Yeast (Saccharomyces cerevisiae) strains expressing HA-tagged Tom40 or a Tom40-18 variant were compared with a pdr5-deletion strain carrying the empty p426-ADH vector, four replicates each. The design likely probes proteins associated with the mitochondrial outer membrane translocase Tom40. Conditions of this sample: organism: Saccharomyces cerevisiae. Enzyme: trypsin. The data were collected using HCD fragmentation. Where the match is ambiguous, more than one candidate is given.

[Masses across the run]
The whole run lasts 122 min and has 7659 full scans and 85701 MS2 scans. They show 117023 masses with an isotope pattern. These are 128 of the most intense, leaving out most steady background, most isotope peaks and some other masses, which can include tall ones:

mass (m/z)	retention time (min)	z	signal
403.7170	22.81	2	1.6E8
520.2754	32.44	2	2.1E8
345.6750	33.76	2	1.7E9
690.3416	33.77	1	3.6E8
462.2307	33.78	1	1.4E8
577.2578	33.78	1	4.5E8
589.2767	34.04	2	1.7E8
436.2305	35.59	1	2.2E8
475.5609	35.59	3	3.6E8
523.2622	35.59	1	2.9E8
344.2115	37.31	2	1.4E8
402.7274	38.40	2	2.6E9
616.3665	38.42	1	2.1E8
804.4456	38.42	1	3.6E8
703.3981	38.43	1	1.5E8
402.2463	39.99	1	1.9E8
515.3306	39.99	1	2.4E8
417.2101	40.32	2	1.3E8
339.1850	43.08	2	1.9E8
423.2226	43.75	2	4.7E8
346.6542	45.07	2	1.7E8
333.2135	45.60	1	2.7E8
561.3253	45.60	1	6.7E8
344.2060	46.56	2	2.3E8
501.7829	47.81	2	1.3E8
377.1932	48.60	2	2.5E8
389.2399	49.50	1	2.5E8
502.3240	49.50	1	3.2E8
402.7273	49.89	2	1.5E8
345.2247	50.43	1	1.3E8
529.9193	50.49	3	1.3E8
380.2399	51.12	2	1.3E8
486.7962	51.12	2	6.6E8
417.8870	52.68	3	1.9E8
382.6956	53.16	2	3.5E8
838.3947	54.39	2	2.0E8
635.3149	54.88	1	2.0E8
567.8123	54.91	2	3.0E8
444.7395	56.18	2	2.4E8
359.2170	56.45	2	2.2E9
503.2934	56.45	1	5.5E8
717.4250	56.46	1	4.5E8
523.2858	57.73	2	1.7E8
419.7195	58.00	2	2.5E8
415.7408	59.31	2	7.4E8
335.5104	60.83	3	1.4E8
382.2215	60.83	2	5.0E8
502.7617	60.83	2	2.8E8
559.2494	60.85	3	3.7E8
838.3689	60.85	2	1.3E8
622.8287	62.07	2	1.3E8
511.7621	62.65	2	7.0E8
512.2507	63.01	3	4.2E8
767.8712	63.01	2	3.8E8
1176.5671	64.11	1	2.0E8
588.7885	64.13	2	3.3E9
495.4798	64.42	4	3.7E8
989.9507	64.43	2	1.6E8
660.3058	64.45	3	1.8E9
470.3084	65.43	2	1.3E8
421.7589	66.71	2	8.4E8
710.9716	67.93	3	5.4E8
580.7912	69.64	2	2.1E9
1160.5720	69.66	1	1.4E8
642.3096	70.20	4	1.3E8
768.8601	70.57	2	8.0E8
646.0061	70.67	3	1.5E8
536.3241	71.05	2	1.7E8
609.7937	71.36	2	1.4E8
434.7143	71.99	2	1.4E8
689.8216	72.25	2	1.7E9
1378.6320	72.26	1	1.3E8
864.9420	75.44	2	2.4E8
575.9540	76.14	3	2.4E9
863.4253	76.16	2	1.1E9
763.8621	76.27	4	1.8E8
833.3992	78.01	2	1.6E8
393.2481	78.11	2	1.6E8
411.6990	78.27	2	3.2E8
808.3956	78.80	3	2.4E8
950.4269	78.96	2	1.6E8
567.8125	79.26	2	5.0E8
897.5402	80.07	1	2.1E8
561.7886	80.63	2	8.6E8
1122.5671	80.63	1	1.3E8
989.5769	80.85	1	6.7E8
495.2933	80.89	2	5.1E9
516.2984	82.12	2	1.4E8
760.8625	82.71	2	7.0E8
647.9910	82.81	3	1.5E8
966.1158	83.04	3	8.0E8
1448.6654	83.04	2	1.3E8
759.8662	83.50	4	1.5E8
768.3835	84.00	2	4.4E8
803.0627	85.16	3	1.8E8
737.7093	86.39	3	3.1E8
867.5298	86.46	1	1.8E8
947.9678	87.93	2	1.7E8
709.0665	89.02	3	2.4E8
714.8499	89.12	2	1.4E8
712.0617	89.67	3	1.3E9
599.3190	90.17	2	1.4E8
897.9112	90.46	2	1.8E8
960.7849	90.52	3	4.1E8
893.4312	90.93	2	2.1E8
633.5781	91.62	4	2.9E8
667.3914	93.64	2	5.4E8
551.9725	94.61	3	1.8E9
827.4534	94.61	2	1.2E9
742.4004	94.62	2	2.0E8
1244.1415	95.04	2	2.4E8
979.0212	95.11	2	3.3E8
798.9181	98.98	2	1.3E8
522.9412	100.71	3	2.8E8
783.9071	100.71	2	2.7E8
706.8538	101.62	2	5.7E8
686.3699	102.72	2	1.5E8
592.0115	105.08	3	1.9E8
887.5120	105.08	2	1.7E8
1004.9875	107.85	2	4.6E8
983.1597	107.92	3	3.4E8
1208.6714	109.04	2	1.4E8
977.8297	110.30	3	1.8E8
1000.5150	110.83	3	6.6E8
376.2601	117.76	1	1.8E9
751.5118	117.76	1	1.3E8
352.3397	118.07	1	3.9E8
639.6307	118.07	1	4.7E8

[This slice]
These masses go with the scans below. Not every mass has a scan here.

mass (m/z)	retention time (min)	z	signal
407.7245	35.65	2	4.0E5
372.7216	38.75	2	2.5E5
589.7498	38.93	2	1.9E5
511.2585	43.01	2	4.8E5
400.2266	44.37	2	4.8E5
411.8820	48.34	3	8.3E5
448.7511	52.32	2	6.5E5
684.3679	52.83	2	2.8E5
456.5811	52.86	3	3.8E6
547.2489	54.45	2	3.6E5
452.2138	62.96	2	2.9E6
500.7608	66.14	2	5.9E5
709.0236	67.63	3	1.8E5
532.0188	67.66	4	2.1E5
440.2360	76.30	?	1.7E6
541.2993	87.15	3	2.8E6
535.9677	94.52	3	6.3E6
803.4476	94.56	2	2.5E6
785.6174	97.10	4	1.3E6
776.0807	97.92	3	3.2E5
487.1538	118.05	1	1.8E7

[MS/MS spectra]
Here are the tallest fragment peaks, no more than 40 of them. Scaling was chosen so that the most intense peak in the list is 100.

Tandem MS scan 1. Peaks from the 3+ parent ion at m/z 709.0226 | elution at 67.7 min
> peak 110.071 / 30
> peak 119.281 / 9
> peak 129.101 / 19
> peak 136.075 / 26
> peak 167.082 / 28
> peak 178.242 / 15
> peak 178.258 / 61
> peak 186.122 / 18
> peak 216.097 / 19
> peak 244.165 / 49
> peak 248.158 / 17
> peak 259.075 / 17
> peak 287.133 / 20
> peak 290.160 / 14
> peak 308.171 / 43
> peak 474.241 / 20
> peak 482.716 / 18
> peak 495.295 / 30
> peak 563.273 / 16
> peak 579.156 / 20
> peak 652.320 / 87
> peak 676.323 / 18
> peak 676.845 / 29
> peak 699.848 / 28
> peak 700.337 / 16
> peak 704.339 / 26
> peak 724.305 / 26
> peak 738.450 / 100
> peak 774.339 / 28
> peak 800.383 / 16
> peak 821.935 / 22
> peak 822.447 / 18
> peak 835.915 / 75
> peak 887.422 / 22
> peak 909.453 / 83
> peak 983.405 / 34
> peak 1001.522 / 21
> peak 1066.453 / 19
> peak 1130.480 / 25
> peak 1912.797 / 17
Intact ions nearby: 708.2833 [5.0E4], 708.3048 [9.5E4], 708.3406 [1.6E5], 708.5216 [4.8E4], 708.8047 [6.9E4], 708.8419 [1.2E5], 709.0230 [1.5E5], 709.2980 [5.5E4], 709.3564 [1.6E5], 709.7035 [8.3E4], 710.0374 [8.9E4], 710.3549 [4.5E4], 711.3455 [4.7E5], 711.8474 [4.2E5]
Fragment annotation:
| m/z | ion |
|---|---|
| 474.241 | y4 |
| 774.339 | y7 |
| 887.422 | y8 |
| 800.383 | y14^2 |
| 835.915 | y15^2 |
| 909.453 | y16^2 |
| 652.320 | y17^3 |
| 308.171 | b3 |
| 563.273 | b10^2 |
| 676.845 | y12-H2O^2 |
| 290.160 | b3-H2O |
| 110.071 | imm H |
Putative IDs:
  VAHFANDRVDIIANDQGNR - 90%

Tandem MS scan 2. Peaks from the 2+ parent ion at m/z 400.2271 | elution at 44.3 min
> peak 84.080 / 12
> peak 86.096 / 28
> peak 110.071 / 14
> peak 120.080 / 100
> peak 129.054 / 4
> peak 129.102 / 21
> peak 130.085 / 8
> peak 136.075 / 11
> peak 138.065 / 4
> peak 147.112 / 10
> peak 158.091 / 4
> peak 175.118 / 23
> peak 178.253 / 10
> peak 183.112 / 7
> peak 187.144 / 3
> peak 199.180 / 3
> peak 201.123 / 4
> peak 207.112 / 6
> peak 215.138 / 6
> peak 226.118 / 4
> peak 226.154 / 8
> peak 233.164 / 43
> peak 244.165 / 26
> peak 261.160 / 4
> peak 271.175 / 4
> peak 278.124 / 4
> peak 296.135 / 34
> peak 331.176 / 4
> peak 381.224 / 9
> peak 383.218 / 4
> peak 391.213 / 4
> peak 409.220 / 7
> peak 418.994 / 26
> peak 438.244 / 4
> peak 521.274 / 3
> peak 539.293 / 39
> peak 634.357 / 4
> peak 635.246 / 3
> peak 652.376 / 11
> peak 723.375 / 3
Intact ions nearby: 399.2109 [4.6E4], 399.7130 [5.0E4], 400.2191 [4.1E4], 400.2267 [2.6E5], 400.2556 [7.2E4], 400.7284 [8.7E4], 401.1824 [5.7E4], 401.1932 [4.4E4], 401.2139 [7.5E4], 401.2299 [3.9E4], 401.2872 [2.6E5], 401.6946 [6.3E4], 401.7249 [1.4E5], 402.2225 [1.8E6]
Fragment annotation:
| m/z | ion |
|---|---|
| 147.112 | y1 |
| 244.165 | y2 |
| 381.224 | y3 |
| 438.244 | y4 |
| 539.293 | y5 |
| 652.376 | y6 |
| 261.160 | b2 |
| 129.102 | y1-H2O |
| 130.085 | y1-NH3 |
| 226.154 | y2-H2O |
| 233.164 | a2 |
| 187.144 | int. LT-CO |
| 215.138 | int. LT |
| 278.124 | int. TGH-H2O |
| 296.135 | int. TGH |
| 409.220 | int. LTGH |
| 84.080 | imm K-NH3 |
| 86.096 | imm L/I |
| 110.071 | imm H |
| 120.080 | imm F |
Putative IDs:
  FLTGHPK - 99%

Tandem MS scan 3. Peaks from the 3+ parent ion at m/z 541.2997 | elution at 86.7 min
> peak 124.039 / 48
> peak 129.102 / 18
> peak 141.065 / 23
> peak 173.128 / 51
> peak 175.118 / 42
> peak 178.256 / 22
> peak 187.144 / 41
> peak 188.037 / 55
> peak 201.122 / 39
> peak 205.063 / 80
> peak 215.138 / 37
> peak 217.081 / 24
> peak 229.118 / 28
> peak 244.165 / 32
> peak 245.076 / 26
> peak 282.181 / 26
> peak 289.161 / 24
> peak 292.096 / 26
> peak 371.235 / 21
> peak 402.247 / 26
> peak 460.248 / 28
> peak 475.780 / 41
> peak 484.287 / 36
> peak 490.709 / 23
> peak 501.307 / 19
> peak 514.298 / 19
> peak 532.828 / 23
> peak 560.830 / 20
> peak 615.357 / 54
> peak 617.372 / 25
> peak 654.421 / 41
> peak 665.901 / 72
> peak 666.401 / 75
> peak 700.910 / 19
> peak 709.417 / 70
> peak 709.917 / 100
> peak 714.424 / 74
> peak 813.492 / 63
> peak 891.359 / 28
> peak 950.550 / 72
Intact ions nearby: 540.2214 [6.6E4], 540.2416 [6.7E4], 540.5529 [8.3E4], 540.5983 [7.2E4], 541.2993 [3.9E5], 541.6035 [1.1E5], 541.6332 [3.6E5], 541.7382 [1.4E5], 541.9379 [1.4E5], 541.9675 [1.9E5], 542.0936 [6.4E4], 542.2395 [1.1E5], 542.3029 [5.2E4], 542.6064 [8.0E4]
Fragment annotation:
| m/z | ion |
|---|---|
| 175.118 | y1 |
| 289.161 | y3 |
| 402.247 | y4 |
| 501.307 | y5 |
| 615.357 | y6 |
| 714.424 | y7 |
| 813.492 | y8 |
| 950.550 | y9 |
| 475.780 | y9^2 |
| 560.830 | y11^2 |
| 617.372 | y12^2 |
| 665.901 | y13^2 |
| 709.417 | y14^2 |
| 205.063 | b2 |
| 292.096 | b3 |
| 484.287 | y5-NH3 |
| 700.910 | y14-NH3^2 |
| 141.065 | b2-CH4SO |
| 282.181 | int. PLA |
| 666.401 | y13^2+i |
| 709.917 | y14^2+i |
Putative IDs:
  GM[Oxidation]SPLAVHVVNVLGGR - 99%

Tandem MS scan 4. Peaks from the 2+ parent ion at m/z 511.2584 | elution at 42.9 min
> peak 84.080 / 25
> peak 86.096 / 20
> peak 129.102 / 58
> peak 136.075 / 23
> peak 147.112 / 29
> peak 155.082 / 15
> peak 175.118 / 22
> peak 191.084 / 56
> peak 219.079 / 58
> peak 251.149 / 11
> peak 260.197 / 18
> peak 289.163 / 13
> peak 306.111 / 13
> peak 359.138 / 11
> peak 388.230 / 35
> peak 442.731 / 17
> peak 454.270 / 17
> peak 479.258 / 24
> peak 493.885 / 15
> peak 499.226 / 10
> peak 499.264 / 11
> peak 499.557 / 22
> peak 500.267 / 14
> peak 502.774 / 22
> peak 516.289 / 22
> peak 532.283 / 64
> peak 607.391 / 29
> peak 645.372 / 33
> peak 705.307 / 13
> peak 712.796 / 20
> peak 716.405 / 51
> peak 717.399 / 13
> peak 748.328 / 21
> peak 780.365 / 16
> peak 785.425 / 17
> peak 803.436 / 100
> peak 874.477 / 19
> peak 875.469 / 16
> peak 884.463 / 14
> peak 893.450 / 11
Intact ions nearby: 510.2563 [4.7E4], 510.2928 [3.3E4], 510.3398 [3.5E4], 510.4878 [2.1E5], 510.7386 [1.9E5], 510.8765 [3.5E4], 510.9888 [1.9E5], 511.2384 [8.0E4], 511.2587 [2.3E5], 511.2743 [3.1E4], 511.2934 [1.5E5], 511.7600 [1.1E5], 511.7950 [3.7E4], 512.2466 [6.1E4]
Fragment annotation:
| m/z | ion |
|---|---|
| 175.118 | y1 |
| 532.283 | y4 |
| 645.372 | y5 |
| 716.405 | y6 |
| 803.436 | y7 |
| 874.477 | y8 |
| 219.079 | b2 |
| 306.111 | b3 |
| 785.425 | y7-H2O |
| 155.082 | b2-CH4SO |
| 359.138 | b4-H2O |
| 191.084 | a2 |
| 479.258 | p-CH4SO^2 |
| 86.096 | imm L/I |
Putative IDs:
  M[Oxidation]ASAITQQR - 99%

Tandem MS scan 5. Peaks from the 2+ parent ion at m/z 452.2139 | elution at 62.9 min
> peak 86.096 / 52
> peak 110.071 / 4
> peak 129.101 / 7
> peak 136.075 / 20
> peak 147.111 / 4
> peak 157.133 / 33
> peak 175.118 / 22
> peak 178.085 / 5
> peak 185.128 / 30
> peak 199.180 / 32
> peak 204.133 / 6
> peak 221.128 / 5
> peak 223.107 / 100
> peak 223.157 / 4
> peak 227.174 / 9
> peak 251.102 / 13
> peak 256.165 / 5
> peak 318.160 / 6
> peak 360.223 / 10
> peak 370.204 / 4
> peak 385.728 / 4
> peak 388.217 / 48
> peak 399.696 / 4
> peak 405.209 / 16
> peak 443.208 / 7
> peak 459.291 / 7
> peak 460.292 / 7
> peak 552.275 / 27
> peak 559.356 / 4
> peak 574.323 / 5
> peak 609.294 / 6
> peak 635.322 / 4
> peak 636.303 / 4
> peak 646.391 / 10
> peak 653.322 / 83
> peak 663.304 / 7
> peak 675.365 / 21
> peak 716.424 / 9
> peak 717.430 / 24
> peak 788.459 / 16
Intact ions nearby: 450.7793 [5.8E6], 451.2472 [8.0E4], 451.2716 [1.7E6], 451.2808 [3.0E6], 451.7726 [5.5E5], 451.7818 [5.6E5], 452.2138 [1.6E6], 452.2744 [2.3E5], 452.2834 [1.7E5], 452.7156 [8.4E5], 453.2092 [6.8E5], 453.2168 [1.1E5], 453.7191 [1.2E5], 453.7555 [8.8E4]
Fragment annotation:
| m/z | ion |
|---|---|
| 175.118 | y1 |
| 405.209 | y3 |
| 552.275 | y4 |
| 653.322 | y5 |
| 251.102 | b2 |
| 318.160 | y5-H2O^2 |
| 223.107 | a2 |
| 443.208 | p-H2O^2 |
| 136.075 | imm Y |
Putative IDs:
  SYTFTER - 98%

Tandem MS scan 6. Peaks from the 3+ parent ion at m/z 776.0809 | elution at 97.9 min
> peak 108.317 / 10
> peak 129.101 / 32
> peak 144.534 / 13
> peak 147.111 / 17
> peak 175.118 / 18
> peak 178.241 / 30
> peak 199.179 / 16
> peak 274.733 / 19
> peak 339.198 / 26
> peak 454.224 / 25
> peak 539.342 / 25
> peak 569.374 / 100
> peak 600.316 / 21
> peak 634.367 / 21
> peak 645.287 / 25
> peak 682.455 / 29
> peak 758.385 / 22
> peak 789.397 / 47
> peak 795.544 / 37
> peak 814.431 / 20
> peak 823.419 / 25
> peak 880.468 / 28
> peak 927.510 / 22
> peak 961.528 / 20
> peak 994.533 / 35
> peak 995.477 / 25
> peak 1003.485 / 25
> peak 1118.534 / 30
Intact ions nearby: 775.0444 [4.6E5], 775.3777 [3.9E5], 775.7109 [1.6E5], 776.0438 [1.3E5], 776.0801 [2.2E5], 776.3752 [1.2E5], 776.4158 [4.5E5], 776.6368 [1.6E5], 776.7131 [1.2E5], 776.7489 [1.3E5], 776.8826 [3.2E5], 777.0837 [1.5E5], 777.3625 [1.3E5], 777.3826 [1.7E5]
Fragment annotation:
| m/z | ion |
|---|---|
| 175.118 | y1 |
| 569.374 | y5 |
| 682.455 | y6 |
| 795.544 | y7 |
| 880.468 | y15^2 |
| 994.533 | y17^2 |
| 339.198 | b3 |
| 454.224 | b4 |
| 814.431 | y14-H2O^2 |
Putative IDs:
  [Gln->pyro-Glu]-QKVDLNEGYEEDKLLPLALR - 90%

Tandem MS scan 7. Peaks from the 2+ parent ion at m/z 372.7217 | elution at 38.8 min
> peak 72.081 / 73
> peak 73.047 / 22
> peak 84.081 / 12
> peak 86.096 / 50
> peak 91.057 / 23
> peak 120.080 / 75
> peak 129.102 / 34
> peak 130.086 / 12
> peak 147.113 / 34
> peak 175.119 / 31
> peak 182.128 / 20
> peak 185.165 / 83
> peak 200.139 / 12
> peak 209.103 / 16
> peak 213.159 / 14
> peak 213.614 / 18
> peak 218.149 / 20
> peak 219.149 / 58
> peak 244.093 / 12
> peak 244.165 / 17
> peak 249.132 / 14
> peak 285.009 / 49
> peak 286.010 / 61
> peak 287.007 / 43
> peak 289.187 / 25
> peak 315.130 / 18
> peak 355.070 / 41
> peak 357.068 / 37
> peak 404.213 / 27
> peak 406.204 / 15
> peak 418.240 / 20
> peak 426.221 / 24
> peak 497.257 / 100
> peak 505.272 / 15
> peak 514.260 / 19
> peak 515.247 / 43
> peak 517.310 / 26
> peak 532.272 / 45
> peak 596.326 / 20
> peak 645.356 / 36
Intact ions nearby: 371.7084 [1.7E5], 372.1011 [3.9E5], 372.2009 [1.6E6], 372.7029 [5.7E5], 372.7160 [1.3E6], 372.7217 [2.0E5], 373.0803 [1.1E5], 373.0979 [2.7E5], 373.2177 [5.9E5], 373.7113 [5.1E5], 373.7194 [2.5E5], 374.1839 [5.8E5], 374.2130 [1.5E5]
Fragment annotation:
| m/z | ion |
|---|---|
| 175.119 | y1 |
| 418.240 | y4 |
| 517.310 | y5 |
| 200.139 | a2 |
| 72.081 | imm V |
Putative IDs:
  QVVATAR - 90%

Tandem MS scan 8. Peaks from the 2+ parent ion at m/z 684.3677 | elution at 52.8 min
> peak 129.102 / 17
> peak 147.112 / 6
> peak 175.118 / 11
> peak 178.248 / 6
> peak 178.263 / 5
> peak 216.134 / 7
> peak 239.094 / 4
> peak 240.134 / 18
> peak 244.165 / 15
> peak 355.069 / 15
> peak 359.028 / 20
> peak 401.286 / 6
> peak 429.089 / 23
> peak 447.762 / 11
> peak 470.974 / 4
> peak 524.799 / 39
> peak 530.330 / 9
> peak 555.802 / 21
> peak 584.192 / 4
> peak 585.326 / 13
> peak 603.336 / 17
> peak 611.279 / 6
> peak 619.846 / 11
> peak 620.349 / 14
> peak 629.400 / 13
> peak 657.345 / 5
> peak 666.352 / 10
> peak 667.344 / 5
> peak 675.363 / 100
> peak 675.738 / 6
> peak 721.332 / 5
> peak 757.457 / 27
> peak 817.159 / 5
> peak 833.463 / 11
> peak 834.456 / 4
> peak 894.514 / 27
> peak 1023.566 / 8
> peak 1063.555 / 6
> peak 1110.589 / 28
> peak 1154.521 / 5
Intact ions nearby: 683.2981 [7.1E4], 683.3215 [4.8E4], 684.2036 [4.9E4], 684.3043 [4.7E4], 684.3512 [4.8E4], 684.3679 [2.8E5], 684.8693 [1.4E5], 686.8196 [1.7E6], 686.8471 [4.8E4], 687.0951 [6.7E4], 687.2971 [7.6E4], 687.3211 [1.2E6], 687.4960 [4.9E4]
Fragment annotation:
| m/z | ion |
|---|---|
| 175.118 | y1 |
| 401.286 | y3 |
| 530.330 | y4 |
| 629.400 | y5 |
| 757.457 | y6 |
| 894.514 | y7 |
| 447.762 | y7^2 |
| 1023.566 | y8 |
| 1110.589 | y9 |
| 555.802 | y9^2 |
| 619.846 | y10^2 |
| 611.279 | b5 |
| 240.134 | b2-H2O |
| 721.332 | b6-H2O |
| 675.363 | p-H2O^2 |
| 216.134 | int. KS |
| 620.349 | y10^2+i |
Putative IDs:
  EKSEHQVELIR - 99%

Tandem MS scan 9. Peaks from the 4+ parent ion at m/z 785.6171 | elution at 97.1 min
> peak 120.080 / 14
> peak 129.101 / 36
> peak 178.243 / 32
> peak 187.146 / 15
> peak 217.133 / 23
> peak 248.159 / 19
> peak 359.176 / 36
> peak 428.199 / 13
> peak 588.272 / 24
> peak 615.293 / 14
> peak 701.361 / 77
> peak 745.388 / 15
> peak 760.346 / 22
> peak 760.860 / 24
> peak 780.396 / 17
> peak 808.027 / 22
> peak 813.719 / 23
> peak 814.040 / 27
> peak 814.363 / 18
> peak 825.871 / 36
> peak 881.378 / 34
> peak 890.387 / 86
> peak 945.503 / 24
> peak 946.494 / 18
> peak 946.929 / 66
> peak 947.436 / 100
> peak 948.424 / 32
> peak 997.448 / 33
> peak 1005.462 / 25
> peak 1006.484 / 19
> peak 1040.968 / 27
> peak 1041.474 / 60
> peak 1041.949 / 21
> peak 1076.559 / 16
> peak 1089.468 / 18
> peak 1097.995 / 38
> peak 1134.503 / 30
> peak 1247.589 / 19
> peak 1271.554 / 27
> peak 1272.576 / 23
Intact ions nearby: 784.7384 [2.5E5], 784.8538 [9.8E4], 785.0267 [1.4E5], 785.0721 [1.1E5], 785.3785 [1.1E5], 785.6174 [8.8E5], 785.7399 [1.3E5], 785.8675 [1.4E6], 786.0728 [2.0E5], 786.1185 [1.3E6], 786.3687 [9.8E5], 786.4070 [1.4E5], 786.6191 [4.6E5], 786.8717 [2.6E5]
Fragment annotation:
| m/z | ion |
|---|---|
| 248.159 | y2 |
| 1005.462 | y8 |
| 1134.503 | y9 |
| 1271.554 | y10 |
| 760.346 | y12^2 |
| 825.871 | y13^2 |
| 890.387 | y14^2 |
| 946.929 | y15^2 |
| 997.448 | y16^2 |
| 1040.968 | y17^2 |
| 1097.995 | y18^2 |
| 701.361 | b6 |
| 1247.589 | b11 |
| 129.101 | y1-H2O |
| 881.378 | y14-H2O^2 |
| 1089.468 | y18-NH3^2 |
| 780.396 | b7-H2O |
| 615.293 | b11-H2O^2 |
| 120.080 | imm F |
| 947.436 | y15^2+i |
| 1041.474 | y17^2+i |
Putative IDs:
  LKDWSAPFNSTIEMTFHESQEFHETK - 90%

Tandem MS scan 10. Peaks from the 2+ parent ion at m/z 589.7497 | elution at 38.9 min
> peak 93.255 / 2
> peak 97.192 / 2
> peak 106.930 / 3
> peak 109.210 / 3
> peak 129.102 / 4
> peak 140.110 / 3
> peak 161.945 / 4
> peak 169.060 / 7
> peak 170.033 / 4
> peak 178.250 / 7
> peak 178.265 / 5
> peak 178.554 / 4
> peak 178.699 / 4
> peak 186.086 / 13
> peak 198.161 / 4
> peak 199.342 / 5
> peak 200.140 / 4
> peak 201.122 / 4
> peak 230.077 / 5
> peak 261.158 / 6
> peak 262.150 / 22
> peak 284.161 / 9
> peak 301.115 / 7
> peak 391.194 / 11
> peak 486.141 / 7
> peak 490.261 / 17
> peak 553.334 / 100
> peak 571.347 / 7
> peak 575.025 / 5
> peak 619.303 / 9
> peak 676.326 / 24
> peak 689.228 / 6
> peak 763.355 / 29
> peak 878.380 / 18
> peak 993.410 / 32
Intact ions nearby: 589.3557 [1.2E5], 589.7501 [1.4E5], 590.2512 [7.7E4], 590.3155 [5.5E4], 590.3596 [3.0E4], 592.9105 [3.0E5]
Fragment annotation:
| m/z | ion |
|---|---|
| 262.150 | y2 |
| 391.194 | y3 |
| 490.261 | y4 |
| 619.303 | y5 |
| 676.326 | y6 |
| 763.355 | y7 |
| 878.380 | y8 |
| 993.410 | y9 |
| 186.086 | b2 |
| 301.115 | b3 |
| 689.228 | b7 |
| 169.060 | b2-NH3 |
| 486.141 | b5-NH3 |
| 230.077 | int. ND |
Putative IDs:
  ANDDSGEVESR - 99%

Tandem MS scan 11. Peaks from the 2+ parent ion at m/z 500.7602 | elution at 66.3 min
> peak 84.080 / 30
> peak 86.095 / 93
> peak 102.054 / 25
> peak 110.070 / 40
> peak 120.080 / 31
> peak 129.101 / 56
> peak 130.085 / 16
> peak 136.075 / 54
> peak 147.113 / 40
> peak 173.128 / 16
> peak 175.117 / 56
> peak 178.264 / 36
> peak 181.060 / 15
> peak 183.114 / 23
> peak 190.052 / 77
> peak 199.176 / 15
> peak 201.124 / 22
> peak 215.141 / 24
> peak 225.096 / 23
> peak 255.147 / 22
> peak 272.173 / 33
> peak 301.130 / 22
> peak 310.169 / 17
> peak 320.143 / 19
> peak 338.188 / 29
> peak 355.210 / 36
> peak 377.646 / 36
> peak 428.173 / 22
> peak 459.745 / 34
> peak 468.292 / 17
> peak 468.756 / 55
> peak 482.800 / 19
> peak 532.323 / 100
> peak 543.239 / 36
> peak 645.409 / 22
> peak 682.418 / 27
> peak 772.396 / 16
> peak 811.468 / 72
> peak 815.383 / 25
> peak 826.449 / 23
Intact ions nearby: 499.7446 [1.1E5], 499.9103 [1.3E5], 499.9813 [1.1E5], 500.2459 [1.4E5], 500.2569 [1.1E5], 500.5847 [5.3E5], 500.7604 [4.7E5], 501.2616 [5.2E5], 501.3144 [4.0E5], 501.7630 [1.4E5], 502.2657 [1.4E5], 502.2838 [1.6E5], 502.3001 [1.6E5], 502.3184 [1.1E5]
Fragment annotation:
| m/z | ion |
|---|---|
| 147.113 | y1 |
| 355.210 | y3 |
| 468.292 | y4 |
| 682.418 | y6 |
| 811.468 | y7 |
| 190.052 | b1 |
| 129.101 | y1-H2O |
| 130.085 | y1-NH3 |
| 201.124 | y2-NH3 |
| 338.188 | y3-NH3 |
| 84.080 | imm K-NH3 |
| 86.095 | imm L/I |
| 102.054 | imm E |
| 110.070 | imm H |
Putative IDs:
  [Acetyl]-M[Oxidation]ETLLHAK - 99%

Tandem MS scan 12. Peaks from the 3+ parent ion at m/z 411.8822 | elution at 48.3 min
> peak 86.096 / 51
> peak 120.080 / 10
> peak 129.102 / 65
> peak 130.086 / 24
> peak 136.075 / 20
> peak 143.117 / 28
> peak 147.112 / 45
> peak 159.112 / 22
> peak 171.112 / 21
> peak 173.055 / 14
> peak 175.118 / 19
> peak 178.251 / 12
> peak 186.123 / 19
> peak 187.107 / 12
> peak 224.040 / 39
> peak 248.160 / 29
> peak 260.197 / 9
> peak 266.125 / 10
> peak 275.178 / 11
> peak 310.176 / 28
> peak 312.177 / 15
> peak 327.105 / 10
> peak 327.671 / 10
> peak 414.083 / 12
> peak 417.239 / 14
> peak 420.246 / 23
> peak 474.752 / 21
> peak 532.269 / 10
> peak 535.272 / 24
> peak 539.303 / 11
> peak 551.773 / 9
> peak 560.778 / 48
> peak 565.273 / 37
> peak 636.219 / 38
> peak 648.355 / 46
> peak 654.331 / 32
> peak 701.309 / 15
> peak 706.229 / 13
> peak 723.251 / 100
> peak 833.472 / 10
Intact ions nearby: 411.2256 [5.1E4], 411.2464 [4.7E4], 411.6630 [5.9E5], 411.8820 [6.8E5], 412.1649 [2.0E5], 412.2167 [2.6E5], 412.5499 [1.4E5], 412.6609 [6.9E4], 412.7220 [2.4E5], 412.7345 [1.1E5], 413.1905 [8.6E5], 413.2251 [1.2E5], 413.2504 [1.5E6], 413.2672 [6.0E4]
Fragment annotation:
| m/z | ion |
|---|---|
| 147.112 | y1 |
| 248.160 | y2 |
| 420.246 | y4 |
| 535.272 | y5 |
| 648.355 | y6 |
| 833.472 | y8 |
| 417.239 | y8^2 |
| 474.752 | y9^2 |
| 532.269 | y10^2 |
| 560.778 | y11^2 |
| 171.112 | b2 |
| 129.102 | y1-H2O |
| 130.086 | y1-NH3 |
| 551.773 | y11-H2O^2 |
| 143.117 | a2 |
| 173.055 | int. GD |
| 186.123 | int. GK |
| 86.096 | imm L/I |
Putative IDs:
  LGDDGKIDTATK - 99%

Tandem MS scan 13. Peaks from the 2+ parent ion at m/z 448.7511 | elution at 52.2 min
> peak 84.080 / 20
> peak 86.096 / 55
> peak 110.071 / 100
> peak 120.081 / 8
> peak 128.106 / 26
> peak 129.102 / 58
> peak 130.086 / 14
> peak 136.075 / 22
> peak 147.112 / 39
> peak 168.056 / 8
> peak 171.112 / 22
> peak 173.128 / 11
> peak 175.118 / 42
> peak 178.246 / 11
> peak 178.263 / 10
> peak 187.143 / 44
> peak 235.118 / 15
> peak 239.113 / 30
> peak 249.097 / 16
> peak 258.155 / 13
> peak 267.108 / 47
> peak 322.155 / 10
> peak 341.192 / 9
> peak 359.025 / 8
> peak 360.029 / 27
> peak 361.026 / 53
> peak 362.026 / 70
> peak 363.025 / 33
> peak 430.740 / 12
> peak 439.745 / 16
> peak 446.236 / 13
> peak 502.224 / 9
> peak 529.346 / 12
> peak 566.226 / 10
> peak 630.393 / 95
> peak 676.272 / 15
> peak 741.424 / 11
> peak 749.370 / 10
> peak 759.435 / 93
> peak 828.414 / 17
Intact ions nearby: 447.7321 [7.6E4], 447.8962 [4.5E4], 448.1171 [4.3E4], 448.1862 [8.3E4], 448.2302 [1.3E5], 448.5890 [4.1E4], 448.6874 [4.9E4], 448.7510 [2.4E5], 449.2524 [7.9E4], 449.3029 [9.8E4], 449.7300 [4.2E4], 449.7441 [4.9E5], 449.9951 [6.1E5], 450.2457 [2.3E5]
Fragment annotation:
| m/z | ion |
|---|---|
| 175.118 | y1 |
| 529.346 | y4 |
| 630.393 | y5 |
| 759.435 | y6 |
| 267.108 | b2 |
| 741.424 | y6-H2O |
| 249.097 | b2-H2O |
| 239.113 | a2 |
| 439.745 | p-H2O^2 |
| 86.096 | imm L/I |
| 110.071 | imm H |
Putative IDs:
  HETIQLR - 70%
  none of these - 30%

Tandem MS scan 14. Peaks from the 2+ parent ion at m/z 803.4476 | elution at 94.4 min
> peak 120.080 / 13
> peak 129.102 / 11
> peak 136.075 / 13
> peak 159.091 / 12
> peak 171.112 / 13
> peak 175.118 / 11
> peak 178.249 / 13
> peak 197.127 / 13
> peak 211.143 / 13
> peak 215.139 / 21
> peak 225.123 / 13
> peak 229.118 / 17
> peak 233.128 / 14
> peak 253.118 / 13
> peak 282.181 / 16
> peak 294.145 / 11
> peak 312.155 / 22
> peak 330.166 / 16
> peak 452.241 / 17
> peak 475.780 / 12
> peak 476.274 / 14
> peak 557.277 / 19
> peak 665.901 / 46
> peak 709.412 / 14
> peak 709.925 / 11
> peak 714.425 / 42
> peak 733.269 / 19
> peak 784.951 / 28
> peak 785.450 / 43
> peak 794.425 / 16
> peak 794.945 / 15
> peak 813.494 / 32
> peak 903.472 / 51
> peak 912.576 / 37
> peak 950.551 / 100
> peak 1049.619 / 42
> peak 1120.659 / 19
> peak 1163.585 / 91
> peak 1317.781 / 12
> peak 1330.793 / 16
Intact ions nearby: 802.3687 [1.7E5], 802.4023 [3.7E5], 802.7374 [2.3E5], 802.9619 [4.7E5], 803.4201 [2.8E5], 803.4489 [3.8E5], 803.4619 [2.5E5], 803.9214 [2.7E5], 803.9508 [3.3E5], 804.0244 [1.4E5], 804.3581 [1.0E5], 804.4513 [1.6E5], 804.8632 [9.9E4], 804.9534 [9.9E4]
Against scan 3, the neutral mass is about 16.00 Da lighter. Shared peaks include scan 3's y1, y7, y8, y9, y9^2, y13^2 and y14^2.
Fragment annotation:
| m/z | ion |
|---|---|
| 175.118 | y1 |
| 714.425 | y7 |
| 813.494 | y8 |
| 950.551 | y9 |
| 475.780 | y9^2 |
| 1049.619 | y10 |
| 1120.659 | y11 |
| 1330.793 | y13 |
| 665.901 | y13^2 |
| 709.412 | y14^2 |
| 557.277 | b6 |
| 282.181 | int. PLA |
Putative IDs:
  GMSPLAVHVVNVLGGR - 99%

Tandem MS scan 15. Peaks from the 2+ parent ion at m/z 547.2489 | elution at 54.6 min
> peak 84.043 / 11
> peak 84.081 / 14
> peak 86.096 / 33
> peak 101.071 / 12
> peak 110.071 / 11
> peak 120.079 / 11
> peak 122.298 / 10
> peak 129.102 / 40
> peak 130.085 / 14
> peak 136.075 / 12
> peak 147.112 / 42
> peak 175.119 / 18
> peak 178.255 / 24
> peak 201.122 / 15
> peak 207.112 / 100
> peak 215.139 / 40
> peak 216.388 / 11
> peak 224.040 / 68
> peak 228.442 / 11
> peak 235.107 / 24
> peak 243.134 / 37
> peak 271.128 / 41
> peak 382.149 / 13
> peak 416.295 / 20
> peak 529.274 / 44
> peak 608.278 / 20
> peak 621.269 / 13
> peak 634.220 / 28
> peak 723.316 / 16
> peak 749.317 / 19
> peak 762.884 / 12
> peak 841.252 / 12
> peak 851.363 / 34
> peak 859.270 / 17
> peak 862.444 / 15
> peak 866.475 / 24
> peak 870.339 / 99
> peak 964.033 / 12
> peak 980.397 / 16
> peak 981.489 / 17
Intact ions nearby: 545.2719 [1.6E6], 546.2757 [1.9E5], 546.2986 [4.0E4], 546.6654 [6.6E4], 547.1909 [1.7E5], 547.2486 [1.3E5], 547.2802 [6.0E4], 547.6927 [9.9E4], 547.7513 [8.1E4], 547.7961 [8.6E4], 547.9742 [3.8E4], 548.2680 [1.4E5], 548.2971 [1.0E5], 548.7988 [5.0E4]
Fragment annotation:
| m/z | ion |
|---|---|
| 175.119 | y1 |
| 608.278 | y5 |
| 851.363 | y7 |
| 980.397 | y8 |
| 243.134 | b2 |
| 215.139 | a2 |
| 84.043 | imm E-H2O |
| 86.096 | imm L/I |
| 101.071 | imm Q |
| 120.079 | imm F |
Putative IDs:
  IEQDFNDGR - 85%
  none of these - 15%

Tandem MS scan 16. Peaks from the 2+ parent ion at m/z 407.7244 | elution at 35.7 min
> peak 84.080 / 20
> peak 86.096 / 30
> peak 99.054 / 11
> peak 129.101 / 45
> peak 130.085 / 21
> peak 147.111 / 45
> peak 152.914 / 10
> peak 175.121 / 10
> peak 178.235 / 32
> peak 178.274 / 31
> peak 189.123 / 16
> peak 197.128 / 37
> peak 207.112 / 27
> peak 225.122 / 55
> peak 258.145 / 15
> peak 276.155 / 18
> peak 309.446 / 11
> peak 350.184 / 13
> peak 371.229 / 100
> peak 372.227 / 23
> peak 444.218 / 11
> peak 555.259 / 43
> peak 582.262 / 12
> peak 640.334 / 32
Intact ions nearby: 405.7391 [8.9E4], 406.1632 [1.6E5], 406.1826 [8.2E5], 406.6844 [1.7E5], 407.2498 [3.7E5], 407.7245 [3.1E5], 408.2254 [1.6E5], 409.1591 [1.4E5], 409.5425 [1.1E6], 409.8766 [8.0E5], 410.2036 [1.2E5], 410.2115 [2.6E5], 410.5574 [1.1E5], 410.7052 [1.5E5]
Fragment annotation: none made
Putative IDs: none found

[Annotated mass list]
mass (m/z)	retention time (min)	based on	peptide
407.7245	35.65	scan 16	unknown
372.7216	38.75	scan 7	QVVATAR
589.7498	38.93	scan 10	ANDDSGEVESR
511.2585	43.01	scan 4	M[Oxidation]ASAITQQR
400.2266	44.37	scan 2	FLTGHPK
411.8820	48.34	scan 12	LGDDGKIDTATK
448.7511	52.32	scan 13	HETIQLR (uncertain)
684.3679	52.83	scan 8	EKSEHQVELIR
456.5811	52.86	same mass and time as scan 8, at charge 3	EKSEHQVELIR
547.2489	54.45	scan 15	IEQDFNDGR
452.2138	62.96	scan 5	SYTFTER
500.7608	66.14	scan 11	[Acetyl]-M[Oxidation]ETLLHAK
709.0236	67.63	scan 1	VAHFANDRVDIIANDQGNR
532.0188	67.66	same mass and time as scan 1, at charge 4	VAHFANDRVDIIANDQGNR
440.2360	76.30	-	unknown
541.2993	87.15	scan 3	GM[Oxidation]SPLAVHVVNVLGGR
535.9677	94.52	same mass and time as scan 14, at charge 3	GMSPLAVHVVNVLGGR
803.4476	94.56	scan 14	GMSPLAVHVVNVLGGR
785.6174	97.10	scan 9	LKDWSAPFNSTIEMTFHESQEFHETK
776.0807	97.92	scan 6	[Gln->pyro-Glu]-QKVDLNEGYEEDKLLPLALR
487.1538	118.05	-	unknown